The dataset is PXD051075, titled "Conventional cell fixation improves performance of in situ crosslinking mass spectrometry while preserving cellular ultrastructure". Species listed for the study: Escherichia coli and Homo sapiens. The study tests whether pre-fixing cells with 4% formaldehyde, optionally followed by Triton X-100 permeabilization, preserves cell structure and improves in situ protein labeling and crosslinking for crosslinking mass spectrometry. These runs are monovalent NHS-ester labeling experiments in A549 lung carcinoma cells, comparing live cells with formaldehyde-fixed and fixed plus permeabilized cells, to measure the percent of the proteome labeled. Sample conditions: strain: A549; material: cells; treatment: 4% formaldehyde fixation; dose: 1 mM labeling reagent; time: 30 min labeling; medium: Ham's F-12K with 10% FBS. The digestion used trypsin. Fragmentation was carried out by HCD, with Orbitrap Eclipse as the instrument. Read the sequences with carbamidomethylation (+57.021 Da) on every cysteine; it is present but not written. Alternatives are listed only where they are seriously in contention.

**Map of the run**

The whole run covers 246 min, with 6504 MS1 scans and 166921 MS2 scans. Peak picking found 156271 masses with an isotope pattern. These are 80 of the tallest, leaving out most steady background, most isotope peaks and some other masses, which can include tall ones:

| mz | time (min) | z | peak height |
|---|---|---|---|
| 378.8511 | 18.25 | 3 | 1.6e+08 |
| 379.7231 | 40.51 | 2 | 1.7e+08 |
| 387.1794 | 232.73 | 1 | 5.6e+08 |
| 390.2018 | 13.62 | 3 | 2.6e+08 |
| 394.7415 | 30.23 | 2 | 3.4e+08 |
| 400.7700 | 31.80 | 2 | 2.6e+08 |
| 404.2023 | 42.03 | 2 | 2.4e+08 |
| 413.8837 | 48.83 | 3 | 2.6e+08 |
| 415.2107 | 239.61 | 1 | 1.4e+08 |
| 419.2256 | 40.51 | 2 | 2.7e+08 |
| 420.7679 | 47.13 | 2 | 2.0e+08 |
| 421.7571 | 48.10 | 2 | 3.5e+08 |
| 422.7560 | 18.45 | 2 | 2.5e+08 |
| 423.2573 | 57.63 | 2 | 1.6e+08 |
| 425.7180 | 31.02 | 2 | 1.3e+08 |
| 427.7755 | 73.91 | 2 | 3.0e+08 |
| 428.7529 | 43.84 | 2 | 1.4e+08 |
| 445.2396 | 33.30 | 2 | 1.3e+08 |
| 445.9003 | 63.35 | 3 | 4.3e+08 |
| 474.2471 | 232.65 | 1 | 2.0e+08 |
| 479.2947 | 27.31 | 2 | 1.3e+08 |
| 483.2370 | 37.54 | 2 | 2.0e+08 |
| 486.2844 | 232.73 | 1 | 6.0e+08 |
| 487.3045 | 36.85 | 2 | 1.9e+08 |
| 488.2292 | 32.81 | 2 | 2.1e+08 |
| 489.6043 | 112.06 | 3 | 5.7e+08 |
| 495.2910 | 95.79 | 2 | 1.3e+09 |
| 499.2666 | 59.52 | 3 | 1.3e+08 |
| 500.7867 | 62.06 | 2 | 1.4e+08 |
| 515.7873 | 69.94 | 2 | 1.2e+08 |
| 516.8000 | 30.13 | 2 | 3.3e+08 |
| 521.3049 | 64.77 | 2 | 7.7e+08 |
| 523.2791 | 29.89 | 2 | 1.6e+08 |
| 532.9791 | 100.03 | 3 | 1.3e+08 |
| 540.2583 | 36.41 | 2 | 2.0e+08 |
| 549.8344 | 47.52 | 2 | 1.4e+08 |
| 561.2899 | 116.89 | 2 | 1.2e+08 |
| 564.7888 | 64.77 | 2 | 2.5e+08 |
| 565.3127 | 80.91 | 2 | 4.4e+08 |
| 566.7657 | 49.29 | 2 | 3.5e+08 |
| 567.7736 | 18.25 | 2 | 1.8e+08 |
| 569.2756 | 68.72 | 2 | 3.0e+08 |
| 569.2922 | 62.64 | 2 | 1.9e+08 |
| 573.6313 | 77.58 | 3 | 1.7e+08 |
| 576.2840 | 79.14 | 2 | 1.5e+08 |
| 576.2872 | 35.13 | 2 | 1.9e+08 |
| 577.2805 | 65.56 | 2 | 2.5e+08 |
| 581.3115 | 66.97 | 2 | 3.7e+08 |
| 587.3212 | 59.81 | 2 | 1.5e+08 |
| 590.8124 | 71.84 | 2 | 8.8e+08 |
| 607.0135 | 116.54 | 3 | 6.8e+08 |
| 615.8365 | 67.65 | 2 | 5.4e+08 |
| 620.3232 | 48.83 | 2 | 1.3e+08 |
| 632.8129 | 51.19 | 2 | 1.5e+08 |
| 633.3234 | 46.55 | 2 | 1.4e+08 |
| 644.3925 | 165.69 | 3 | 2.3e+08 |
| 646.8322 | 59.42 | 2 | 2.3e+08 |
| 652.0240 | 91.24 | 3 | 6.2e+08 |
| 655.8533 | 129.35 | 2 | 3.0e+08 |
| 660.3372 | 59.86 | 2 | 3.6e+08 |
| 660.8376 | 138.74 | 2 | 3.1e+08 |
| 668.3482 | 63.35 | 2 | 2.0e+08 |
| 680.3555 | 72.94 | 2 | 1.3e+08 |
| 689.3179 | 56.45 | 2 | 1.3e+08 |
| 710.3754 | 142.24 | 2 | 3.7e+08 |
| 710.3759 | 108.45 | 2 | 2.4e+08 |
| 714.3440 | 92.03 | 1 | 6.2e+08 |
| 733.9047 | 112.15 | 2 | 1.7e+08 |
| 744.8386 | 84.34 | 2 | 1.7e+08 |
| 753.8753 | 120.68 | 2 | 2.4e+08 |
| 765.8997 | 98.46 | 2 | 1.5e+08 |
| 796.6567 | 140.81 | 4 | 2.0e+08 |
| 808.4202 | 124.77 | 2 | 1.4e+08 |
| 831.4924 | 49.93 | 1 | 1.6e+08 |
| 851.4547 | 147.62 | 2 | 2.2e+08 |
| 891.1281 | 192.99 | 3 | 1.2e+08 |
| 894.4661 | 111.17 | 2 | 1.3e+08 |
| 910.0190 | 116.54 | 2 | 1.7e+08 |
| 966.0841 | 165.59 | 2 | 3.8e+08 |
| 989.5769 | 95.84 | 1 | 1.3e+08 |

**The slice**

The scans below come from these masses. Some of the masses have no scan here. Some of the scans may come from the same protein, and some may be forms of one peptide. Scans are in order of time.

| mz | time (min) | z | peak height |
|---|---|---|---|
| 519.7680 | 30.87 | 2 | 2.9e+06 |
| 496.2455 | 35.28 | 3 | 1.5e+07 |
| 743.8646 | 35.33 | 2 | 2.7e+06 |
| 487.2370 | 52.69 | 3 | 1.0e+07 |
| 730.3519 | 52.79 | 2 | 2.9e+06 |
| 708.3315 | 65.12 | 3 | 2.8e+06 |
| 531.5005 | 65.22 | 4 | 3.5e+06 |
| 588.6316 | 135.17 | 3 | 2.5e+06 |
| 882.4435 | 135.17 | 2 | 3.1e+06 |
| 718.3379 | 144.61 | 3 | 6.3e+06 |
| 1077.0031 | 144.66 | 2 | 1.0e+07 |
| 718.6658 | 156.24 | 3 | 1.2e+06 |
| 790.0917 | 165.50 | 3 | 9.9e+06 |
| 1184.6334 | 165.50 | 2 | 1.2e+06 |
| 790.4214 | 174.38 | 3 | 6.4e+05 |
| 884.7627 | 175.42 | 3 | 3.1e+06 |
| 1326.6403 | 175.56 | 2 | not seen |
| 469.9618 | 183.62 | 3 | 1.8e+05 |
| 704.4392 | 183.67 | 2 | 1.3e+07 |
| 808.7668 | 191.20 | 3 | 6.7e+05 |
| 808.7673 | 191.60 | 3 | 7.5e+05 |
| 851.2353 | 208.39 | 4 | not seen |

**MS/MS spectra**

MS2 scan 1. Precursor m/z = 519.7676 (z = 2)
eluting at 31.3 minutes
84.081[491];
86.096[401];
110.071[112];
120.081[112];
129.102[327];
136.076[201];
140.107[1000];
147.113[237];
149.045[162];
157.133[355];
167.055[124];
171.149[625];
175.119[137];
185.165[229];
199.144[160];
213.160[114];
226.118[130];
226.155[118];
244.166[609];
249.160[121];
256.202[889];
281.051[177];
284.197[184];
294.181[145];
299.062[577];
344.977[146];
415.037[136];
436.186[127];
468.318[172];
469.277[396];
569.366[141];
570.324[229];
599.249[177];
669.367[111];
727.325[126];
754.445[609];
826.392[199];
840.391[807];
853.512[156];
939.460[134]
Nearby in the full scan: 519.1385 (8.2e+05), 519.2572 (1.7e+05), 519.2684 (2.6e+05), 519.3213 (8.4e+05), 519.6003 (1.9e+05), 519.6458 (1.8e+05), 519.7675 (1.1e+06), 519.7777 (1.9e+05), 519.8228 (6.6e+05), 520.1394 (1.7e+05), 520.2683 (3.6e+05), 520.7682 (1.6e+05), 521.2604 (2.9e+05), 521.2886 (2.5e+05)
Fragment ions: 840.39 (y6), 171.15 (a2), 84.08 (imm(K-NH3)), 129.10 (y1-H2O), 147.11 (y1), 136.08 (imm(Y)), 599.25 (y4), 199.14 (b2), 939.46 (y7), 436.19 (y3)
Candidate sequences:
1) VVGK(+56.03)YCEK	90%

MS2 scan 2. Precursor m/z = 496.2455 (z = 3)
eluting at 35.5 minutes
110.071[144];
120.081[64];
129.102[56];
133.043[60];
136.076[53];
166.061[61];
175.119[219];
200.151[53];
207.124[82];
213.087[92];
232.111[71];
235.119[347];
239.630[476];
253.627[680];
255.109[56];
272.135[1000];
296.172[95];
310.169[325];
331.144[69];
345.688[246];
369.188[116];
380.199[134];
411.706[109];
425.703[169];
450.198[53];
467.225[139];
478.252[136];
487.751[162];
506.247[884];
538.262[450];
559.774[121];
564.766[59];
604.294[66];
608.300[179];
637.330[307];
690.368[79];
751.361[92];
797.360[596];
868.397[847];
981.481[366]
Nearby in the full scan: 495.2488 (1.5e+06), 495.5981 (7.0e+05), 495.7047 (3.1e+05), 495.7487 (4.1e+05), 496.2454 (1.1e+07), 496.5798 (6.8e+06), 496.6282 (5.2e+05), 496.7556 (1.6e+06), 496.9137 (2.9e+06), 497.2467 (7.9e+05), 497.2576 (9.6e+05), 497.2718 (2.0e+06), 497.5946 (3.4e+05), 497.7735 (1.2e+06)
Fragment ions: 272.14 (b2), 506.25 (b4), 868.40 (y7), 253.63 (b4 2+), 797.36 (y6), 538.26 (y4), 981.48 (y8), 235.12 (int(PH)), 310.17 (b5 2+), 637.33 (y5), 345.69 (b6 2+), 175.12 (y1), 608.30 (y10 2+), 425.70 (b7 2+), 110.07 (imm(H)), 467.23 (y3), 478.25 (a4), 559.77 (y9 2+), 369.19 (b3), 213.09 (int(DP)), 207.12 (int(PH-CO)), 690.37 (b6), 331.14 (int(ACV)), 133.04 (imm(C(cam))), 255.11 (b2-NH3), 136.08 (imm(Y)), 450.20 (y3-NH3)
Candidate sequences:
1) RDPHLACVAYER	99%

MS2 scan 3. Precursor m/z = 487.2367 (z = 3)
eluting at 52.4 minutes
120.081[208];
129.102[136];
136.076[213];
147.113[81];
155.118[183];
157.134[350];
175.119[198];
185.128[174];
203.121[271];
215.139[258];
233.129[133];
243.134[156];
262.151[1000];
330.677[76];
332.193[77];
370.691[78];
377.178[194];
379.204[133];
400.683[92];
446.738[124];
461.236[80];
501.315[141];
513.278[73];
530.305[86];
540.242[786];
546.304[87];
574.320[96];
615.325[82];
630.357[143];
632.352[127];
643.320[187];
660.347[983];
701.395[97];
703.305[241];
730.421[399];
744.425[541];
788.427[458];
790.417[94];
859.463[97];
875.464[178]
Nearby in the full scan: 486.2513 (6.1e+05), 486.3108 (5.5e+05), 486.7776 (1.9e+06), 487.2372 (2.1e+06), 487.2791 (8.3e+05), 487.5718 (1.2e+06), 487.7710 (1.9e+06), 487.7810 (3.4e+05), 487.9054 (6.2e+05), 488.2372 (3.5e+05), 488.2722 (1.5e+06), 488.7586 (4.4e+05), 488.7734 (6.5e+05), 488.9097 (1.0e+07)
Fragment ions: 262.15 (y2), 660.35 (b5), 540.24 (y4), 703.31 (y5), 136.08 (imm(Y)), 120.08 (imm(F)), 175.12 (y1), 377.18 (y3), 643.32 (b5-NH3), 379.20 (b6 2+), 632.35 (a5), 400.68 (y6 2+), 546.30 (b4), 370.69 (b6-NH3 2+), 330.68 (b5 2+), 513.28 (int(LREN))
Candidate sequences:
1) FLRENPYYDSR	99%
Probably co-isolated: VMGLIEGQK [z=2] - 147.11 (y1), 332.19 (y3), 461.24 (y4), 574.32 (y5), 744.43 (y7), 875.46 (y8)

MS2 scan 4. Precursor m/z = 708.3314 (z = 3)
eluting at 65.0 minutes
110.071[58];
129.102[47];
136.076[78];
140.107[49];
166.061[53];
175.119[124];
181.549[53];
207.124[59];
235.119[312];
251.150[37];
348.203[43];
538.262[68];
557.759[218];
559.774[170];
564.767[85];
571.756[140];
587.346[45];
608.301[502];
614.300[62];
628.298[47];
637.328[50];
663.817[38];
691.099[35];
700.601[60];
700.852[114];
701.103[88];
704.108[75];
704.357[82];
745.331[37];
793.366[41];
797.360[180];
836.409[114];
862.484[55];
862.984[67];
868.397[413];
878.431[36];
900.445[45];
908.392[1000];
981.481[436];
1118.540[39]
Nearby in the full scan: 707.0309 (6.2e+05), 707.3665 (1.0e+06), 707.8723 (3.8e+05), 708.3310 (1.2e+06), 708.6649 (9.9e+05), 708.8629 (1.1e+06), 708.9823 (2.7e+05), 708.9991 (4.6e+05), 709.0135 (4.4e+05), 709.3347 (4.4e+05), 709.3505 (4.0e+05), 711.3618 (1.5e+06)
Compared with scan 2, this peptide measures about 636.26 Da heavier. Shared peaks include that scan's y1, y4, y5, y6, y7, y8, y9 2+ and y10 2+. Shifted by that mass, divided by the ion's charge: scan 2's b2 to 908.39 (b6 here), b4 2+ to 571.76 (b8 2+ here), b5 2+ to 628.30 (b9 2+ here), b6 2+ to 663.82 (b10 2+ here).
Fragment ions: 908.39 (b6), 608.30 (y10 2+), 981.48 (y8), 868.40 (y7), 235.12 (int(PH)), 797.36 (y6), 559.77 (y9 2+), 571.76 (b8 2+), 175.12 (y1), 136.08 (imm(Y)), 538.26 (y4), 207.12 (int(PH-CO)), 110.07 (imm(H)), 637.33 (y5), 628.30 (b9 2+), 900.45 (y14 2+), 348.20 (int(PHL)), 793.37 (b5), 1118.54 (y9), 663.82 (b10 2+), 251.15 (int(HL))
Candidate sequences:
1) YCEK(+56.03)RDPHLACVAYER	85%

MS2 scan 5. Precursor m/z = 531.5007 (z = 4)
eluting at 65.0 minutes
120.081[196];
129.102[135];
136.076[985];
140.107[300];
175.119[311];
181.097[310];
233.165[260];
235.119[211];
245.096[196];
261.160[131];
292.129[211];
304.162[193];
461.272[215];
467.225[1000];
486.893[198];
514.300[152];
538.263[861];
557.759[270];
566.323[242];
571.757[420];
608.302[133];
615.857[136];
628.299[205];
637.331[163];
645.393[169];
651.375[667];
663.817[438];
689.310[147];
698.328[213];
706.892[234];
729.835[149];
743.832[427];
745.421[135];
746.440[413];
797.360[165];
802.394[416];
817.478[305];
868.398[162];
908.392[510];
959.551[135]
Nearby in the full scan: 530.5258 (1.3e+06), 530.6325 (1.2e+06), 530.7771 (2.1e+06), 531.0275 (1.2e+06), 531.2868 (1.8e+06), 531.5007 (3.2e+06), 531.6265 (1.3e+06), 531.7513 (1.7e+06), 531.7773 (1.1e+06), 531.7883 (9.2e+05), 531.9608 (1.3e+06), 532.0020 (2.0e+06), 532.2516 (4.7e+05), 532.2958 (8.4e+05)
The same neutral mass as scan 4, in a different charge state and at about the same time. The peaks in common include scan 4's b9 2+, b10 2+, y1, y4, y5, y6, y7 and y10 2+.
Fragment ions: 467.23 (y3), 136.08 (imm(Y)), 538.26 (y4), 908.39 (b6), 663.82 (b10 2+), 743.83 (b11 2+), 571.76 (b8 2+), 175.12 (y1), 235.12 (int(PH)), 628.30 (b9 2+), 304.16 (y2), 797.36 (y6), 637.33 (y5), 868.40 (y7), 608.30 (y10 2+)
Candidate sequences:
1) YCEK(+56.03)RDPHLACVAYER	75%

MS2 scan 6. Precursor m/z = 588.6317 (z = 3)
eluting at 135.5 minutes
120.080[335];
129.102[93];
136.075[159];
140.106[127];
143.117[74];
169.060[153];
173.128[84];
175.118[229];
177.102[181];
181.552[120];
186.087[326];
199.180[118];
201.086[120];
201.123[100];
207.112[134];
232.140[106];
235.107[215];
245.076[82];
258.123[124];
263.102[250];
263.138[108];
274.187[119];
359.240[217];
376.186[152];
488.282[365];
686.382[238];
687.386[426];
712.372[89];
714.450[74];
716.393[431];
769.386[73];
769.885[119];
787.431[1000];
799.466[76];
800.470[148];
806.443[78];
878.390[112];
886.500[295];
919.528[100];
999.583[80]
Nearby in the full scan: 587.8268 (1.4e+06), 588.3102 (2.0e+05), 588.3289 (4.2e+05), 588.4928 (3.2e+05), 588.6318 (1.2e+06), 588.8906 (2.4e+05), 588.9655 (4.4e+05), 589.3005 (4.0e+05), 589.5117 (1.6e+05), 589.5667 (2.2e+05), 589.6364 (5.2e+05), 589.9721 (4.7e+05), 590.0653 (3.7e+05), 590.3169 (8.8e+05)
Fragment ions: 787.43 (y6), 716.39 (y5), 488.28 (y3), 120.08 (imm(F)), 186.09 (b2), 886.50 (y7), 175.12 (y1), 359.24 (y2), 235.11 (int(FS)), 169.06 (b2-NH3), 207.11 (int(FS-CO)), 201.09 (int(AE)), 878.39 (b8), 245.08 (int(DE)), 999.58 (y8)
Candidate sequences:
1) GQFSTDELVAEVEK(+56.03)R	90%

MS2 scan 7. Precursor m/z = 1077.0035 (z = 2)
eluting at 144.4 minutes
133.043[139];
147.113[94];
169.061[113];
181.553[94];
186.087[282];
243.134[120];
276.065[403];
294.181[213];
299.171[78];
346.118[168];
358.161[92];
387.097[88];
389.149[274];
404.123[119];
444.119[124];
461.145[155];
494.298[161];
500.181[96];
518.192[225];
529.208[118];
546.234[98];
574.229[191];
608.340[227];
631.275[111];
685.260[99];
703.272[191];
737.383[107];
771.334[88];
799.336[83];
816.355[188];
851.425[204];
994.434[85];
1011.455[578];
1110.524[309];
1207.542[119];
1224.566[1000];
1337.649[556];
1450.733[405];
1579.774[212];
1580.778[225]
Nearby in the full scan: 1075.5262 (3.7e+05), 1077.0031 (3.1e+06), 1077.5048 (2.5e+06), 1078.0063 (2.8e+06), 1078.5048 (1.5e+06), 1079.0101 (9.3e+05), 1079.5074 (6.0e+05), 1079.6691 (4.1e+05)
Fragment ions: 1224.57 (y10), 1011.46 (y8), 1337.65 (y11), 1450.73 (y12), 276.07 (int(CD)), 1110.52 (y9), 186.09 (b2), 389.15 (int(CDL)), 608.34 (y5), 518.19 (int(CDLE)), 1580.78 (y13 M+1), 294.18 (y2), 1579.77 (y13), 851.43 (y7), 574.23 (b5), 703.27 (b6), 816.36 (b7), 346.12 (b3), 494.30 (y4), 461.15 (b4), 133.04 (imm(C(cam))), 444.12 (b4-NH3), 243.13 (int(LE)), 1207.54 (y10-NH3), 404.12 (int(QCD)), 169.06 (b2-NH3), 737.38 (y6), 685.26 (b6-H2O), 546.23 (a5), 147.11 (y1), 358.16 (int(DLE)), 994.43 (y8-NH3), 799.34 (b7-NH3)
Candidate sequences:
1) GQCDLELINVCNENSLFK	99%

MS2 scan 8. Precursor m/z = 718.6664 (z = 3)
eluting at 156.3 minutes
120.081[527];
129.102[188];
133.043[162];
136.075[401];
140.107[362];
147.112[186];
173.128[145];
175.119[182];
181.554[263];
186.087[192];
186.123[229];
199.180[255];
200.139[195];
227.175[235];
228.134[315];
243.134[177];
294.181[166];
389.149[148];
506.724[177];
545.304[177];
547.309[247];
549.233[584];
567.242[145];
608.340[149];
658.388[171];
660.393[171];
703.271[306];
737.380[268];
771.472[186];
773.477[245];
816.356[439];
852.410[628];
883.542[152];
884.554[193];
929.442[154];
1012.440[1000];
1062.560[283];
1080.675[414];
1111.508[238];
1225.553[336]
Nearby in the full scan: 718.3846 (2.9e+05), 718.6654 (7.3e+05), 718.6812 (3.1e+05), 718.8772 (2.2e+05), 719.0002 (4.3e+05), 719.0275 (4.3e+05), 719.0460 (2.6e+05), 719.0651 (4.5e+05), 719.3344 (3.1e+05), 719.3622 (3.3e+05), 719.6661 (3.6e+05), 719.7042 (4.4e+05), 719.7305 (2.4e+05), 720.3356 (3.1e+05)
Against scan 7, the neutral mass is about 0.98 Da heavier. The peaks in common include that scan's b2, b6, b7, y1, y2, y5 and y6. Shifted by that mass: scan 7's y7 to 852.41, y8 to 1012.44, y9 to 1111.51, y10 to 1225.55.
Fragment ions: 1012.44 (y8), 852.41 (y7), 120.08 (imm(F)), 816.36 (b7), 1225.55 (y10), 228.13 (int(IN)), 703.27 (b6), 737.38 (y6), 199.18 (int(LI-CO)), 1111.51 (y9), 227.18 (int(LI)), 200.14 (int(IN-CO)), 186.09 (b2), 129.10 (y1-H2O), 147.11 (y1), 243.13 (int(LE)), 506.72 (y8 2+), 294.18 (y2), 133.04 (imm(C(cam))), 929.44 (b8), 608.34 (y5), 389.15 (int(CDL))
Candidate sequences:
1) GQCDLELINVCN(+0.98)ENSLFK	99%

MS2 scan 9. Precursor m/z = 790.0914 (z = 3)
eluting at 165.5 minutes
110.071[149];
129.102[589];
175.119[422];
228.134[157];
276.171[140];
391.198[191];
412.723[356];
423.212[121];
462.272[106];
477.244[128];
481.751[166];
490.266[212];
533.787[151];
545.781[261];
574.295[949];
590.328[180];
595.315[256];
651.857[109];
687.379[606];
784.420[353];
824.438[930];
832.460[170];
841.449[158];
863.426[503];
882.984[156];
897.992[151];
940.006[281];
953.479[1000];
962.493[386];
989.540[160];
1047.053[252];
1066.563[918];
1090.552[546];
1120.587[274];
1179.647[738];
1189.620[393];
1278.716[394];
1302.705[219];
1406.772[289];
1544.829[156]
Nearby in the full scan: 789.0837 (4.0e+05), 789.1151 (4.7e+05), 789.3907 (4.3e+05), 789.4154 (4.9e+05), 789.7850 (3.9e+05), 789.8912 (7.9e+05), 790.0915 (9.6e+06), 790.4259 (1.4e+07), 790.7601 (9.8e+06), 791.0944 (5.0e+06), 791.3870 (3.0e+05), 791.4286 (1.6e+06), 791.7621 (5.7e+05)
Fragment ions: 953.48 (y8), 574.30 (y5), 824.44 (y7), 1066.56 (y9), 1179.65 (y10), 687.38 (y6), 1090.55 (b10), 863.43 (b8), 175.12 (y1), 1278.72 (y11), 1189.62 (b11), 962.49 (b9), 412.72 (y7 2+), 784.42 (precursor-NH3 3+), 1406.77 (y12), 940.01 (y17 2+), 1120.59 (y20 2+), 545.78 (b10 2+), 595.32 (b11 2+), 1047.05 (y19 2+), 1302.71 (b12), 490.27 (b4), 391.20 (b3), 590.33 (y10 2+), 832.46 (y15 2+), 481.75 (b9 2+), 989.54 (y18 2+), 841.45 (b15 2+), 228.13 (int(VQ)), 1544.83 (b14), 882.98 (y16 2+), 533.79 (y9 2+), 897.99 (b16 2+), 110.07 (imm(H)), 276.17 (b2), 477.24 (y8 2+), 423.21 (b8-H2O 2+), 651.86 (b12 2+), 462.27 (a4)
Candidate sequences:
1) KFDVNTSAVQVLIEHIGNLDR	99%

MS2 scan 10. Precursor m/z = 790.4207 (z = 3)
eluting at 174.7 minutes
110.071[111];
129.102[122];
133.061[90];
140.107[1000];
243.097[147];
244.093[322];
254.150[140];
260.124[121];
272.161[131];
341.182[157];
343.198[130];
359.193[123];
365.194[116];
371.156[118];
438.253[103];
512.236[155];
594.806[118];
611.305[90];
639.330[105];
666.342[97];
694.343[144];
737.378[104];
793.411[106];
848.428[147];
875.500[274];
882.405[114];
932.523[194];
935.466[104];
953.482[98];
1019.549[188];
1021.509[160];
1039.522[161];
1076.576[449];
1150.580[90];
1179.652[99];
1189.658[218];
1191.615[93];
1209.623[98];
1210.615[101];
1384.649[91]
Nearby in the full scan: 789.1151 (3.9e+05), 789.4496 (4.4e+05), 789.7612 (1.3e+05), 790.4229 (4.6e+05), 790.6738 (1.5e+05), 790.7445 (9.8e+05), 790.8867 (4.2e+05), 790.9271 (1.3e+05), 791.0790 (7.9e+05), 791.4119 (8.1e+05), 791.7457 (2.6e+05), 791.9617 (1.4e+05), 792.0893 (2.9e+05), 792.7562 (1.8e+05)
Fragment ions: 110.07 (imm(H)), 935.47 (y8-H2O), 1179.65 (y10), 953.48 (y8)
Candidate sequences:
1) KFDVN(+0.98)TSAVQVLIEHIGNLDR	40%
2) KFDVNTSAVQ(+0.98)VLIEHIGNLDR	10%

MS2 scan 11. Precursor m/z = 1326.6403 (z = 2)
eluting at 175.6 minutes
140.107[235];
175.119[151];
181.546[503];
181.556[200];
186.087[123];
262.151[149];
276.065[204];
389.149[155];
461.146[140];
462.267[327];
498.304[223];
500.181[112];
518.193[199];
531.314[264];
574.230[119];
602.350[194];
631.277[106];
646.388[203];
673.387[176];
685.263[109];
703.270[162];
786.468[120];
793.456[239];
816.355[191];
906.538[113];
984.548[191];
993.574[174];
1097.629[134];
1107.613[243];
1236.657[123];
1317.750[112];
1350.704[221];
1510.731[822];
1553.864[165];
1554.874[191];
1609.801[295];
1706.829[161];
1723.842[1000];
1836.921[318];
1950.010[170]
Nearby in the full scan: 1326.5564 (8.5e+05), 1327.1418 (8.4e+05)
Against scan 7, the neutral mass is about 499.27 Da heavier. Recurring here: that scan's b2, b4, b5, b6 and b7. Moved by the same mass: that scan's y1 to 646.39 (y5 here), y2 to 793.46 (y6 here), y4 to 993.57 (y8 here), y5 to 1107.61 (y9 here), y6 to 1236.66 (y10 here).
Fragment ions: 1723.84 (y14), 1510.73 (y12), 462.27 (y4), 1836.92 (y15), 1609.80 (y13), 1107.61 (y9), 793.46 (y6), 1350.70 (y11), 276.07 (int(CD)), 646.39 (y5), 518.19 (int(CDLE)), 816.36 (b7), 993.57 (y8), 1950.01 (y16), 703.27 (b6), 1706.83 (y14-NH3), 389.15 (int(CDL)), 175.12 (y1), 262.15 (y2), 461.15 (b4), 1236.66 (y10), 186.09 (b2), 574.23 (b5), 906.54 (y7), 685.26 (b6-H2O)
Candidate sequences:
1) GQCDLELINVCNENSLFK(+56.03)SLSR	90%

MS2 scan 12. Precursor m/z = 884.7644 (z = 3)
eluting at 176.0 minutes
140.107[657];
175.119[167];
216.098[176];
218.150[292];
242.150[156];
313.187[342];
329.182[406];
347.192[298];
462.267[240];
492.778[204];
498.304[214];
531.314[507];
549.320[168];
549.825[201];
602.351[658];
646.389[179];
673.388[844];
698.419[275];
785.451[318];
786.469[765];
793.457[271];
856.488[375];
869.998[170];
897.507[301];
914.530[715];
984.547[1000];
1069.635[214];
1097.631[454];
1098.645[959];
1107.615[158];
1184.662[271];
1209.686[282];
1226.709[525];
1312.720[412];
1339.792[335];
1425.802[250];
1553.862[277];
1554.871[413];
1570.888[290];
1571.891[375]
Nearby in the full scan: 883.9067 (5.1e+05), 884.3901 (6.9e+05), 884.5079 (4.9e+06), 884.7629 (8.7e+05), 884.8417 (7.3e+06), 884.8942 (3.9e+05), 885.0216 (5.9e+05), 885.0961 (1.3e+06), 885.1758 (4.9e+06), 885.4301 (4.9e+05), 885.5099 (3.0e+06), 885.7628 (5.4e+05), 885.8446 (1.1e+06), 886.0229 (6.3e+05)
Fragment ions: 793.46 (y6), 462.27 (y4), 646.39 (y5), 175.12 (y1), 1107.62 (y9)
Candidate sequences:
1) GQCDLELINVCNENSLFK(+56.03)SLSR	40%

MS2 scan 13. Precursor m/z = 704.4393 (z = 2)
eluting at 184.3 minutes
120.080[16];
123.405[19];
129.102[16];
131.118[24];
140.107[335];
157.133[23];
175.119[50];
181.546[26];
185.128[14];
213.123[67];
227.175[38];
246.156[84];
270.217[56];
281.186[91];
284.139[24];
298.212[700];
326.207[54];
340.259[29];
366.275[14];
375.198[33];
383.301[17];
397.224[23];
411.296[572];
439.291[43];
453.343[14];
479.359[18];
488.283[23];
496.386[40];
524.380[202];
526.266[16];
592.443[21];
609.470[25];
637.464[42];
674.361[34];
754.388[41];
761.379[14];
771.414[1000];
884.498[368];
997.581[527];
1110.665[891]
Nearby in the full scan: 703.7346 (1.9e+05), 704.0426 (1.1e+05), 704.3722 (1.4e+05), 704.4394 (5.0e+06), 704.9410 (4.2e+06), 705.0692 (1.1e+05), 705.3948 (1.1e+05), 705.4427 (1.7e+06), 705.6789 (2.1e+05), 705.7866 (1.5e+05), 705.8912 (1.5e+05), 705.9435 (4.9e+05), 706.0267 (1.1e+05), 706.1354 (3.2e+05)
Fragment ions: 771.41 (y6), 1110.67 (y9), 298.21 (b2), 411.30 (b3), 997.58 (y8), 884.50 (y7), 524.38 (b4), 281.19 (b2-NH3), 246.16 (y2), 270.22 (a2), 175.12 (y1), 637.46 (b5), 754.39 (y6-NH3), 496.39 (a4), 227.18 (int(LL)), 674.36 (y5), 375.20 (y3), 340.26 (int(LLL)), 609.47 (a5), 284.14 (int(PW)), 397.22 (int(LPW)), 488.28 (y4), 383.30 (a3), 526.27 (int(PWLE))
Candidate sequences:
1) LK(+56.03)LLLPWLEAR	90%

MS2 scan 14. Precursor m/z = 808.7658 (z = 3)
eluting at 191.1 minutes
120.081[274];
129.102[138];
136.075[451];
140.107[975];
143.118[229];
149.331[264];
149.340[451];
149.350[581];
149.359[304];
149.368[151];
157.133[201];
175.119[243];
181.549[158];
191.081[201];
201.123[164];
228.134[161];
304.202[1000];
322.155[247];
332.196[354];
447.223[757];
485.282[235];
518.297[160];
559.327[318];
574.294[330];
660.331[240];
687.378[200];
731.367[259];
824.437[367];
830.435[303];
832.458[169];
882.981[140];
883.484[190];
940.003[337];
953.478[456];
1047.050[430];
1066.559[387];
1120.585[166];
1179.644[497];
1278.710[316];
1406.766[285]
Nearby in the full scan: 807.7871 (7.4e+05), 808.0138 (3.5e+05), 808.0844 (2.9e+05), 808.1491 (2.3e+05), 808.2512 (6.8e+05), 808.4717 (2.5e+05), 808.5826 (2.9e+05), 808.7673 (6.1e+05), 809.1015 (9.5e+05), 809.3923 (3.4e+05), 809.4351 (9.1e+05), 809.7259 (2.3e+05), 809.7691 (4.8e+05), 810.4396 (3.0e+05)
Relative to scan 9, the neutral mass is about 56.02 Da heavier. Shared peaks include that scan's y10, y11, y12, y15 2+, y16 2+, y17 2+, y19 2+ and y20 2+. Shifted by that mass: that scan's b2 to 332.20, b3 to 447.22.
Fragment ions: 304.20 (a2), 447.22 (b3), 1179.64 (y10), 953.48 (y8), 1047.05 (y19 2+), 1066.56 (y9), 824.44 (y7), 332.20 (b2), 940.00 (y17 2+), 574.29 (y5), 1278.71 (y11), 1406.77 (y12), 120.08 (imm(F)), 322.16 (b5-NH3 2+), 175.12 (y1), 660.33 (b5), 157.13 (a1), 687.38 (y6), 883.48 (y16 2+ M+1), 832.46 (y15 2+), 1120.59 (y20 2+), 228.13 (int(VQ)), 882.98 (y16 2+)
Candidate sequences:
1) K(+56.03)FDVNTSAVQVLIEHIGNLDR	85%

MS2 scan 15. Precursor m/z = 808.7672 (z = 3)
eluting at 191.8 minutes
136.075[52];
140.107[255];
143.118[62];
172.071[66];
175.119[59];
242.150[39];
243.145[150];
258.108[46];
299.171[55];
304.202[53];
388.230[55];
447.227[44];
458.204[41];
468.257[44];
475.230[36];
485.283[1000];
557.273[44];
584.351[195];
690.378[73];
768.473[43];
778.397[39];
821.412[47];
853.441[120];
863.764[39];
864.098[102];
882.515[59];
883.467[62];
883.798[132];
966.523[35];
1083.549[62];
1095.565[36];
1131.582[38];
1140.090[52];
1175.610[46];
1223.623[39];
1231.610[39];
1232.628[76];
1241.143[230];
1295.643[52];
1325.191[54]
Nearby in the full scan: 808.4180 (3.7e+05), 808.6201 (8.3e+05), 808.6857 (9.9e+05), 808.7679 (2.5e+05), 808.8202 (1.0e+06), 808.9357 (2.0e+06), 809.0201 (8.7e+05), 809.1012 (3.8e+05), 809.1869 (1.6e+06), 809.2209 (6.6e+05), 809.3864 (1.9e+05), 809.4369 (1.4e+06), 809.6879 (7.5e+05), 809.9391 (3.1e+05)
Fragment ions: none made
Candidate sequences: unassigned

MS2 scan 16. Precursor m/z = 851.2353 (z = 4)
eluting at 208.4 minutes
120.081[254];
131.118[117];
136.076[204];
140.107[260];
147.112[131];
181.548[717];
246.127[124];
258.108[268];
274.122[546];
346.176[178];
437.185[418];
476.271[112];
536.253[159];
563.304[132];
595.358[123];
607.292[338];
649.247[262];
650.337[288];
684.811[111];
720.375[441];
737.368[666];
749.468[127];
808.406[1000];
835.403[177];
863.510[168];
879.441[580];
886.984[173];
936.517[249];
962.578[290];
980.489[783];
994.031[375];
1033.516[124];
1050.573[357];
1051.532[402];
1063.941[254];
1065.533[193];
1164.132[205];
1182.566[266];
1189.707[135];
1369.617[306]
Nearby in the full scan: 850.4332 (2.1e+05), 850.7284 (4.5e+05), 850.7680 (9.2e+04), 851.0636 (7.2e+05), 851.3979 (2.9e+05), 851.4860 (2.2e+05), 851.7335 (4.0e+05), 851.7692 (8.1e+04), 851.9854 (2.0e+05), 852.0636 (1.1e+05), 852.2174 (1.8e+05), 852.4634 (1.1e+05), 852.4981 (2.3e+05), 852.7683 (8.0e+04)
Fragment ions: 994.03 (y17 2+), 1050.57 (y18 2+), 962.58 (b9), 936.52 (y16 2+), 1164.13 (y21 2+), 886.98 (y15 2+), 863.51 (b8), 1189.71 (b12), 595.36 (b12 2+)
Candidate sequences:
1) VNPSRLPVVIGGLLDVDCSEDVIKNLILVVR	90%
Probably co-isolated: LCYVALDFEQEMATAASSSSLEK [z=3] - 147.11 (y1), 274.12 (b2), 437.19 (b3), 476.27 (y4), 536.25 (b4), 563.30 (y5), 607.29 (b5), 650.34 (y6), 720.38 (b6), 737.37 (y7), 808.41 (y8), 835.40 (b7), 879.44 (y9), 980.49 (y10), 1051.53 (y11), 1182.57 (y12)

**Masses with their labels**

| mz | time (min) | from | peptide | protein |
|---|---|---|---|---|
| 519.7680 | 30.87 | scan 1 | VVGK(+56.03)YCEK | CLTC |
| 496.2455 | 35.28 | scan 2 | RDPHLACVAYER | CLTC (or a close relative) |
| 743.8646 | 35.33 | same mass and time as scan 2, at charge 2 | RDPHLACVAYER | CLTC (or a close relative) |
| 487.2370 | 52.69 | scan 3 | FLRENPYYDSR | CLTC |
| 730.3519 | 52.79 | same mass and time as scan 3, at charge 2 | FLRENPYYDSR | CLTC |
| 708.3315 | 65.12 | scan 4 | YCEK(+56.03)RDPHLACVAYER | CLTC (or a close relative) |
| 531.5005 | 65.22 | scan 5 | YCEK(+56.03)RDPHLACVAYER (uncertain) | CLTC (or a close relative), if the peptide is right |
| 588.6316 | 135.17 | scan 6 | GQFSTDELVAEVEK(+56.03)R | CLTC (or a close relative) |
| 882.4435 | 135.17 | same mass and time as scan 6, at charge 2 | GQFSTDELVAEVEK(+56.03)R | CLTC (or a close relative) |
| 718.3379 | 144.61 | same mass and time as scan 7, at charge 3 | GQCDLELINVCNENSLFK | CLTC |
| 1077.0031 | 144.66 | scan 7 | GQCDLELINVCNENSLFK | CLTC |
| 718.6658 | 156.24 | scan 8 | GQCDLELINVCN(+0.98)ENSLFK | CLTC |
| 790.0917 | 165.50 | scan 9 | KFDVNTSAVQVLIEHIGNLDR | CLTC |
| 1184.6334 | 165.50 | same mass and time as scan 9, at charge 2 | KFDVNTSAVQVLIEHIGNLDR | CLTC |
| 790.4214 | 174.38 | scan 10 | KFDVN(+0.98)TSAVQVLIEHIGNLDR (only a guess) | CLTC, if the peptide is right |
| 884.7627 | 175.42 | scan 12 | GQCDLELINVCNENSLFK(+56.03)SLSR (only a guess) | CLTC, if the peptide is right |
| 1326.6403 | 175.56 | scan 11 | GQCDLELINVCNENSLFK(+56.03)SLSR | CLTC |
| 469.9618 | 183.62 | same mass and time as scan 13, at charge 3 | LK(+56.03)LLLPWLEAR | CLTC |
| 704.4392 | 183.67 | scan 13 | LK(+56.03)LLLPWLEAR | CLTC |
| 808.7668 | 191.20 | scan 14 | K(+56.03)FDVNTSAVQVLIEHIGNLDR | CLTC |
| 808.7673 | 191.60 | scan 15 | unknown | - |
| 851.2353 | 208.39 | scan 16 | VNPSRLPVVIGGLLDVDCSEDVIKNLILVVR | CLTC |

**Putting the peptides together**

- Scans 1, 2, 3, 4, 6, 7, 8, 9, 11, 13, 14 and 16: 10 peptides of Clathrin heavy chain 1 (CLTC, Q00610). These scans cover residues 807-852, 855-865, 893-945 and 1074-1094 of its 1675 residues. 3 of the peptides could also come from a close relative. Scans 5, 10 and 12 may belong here too.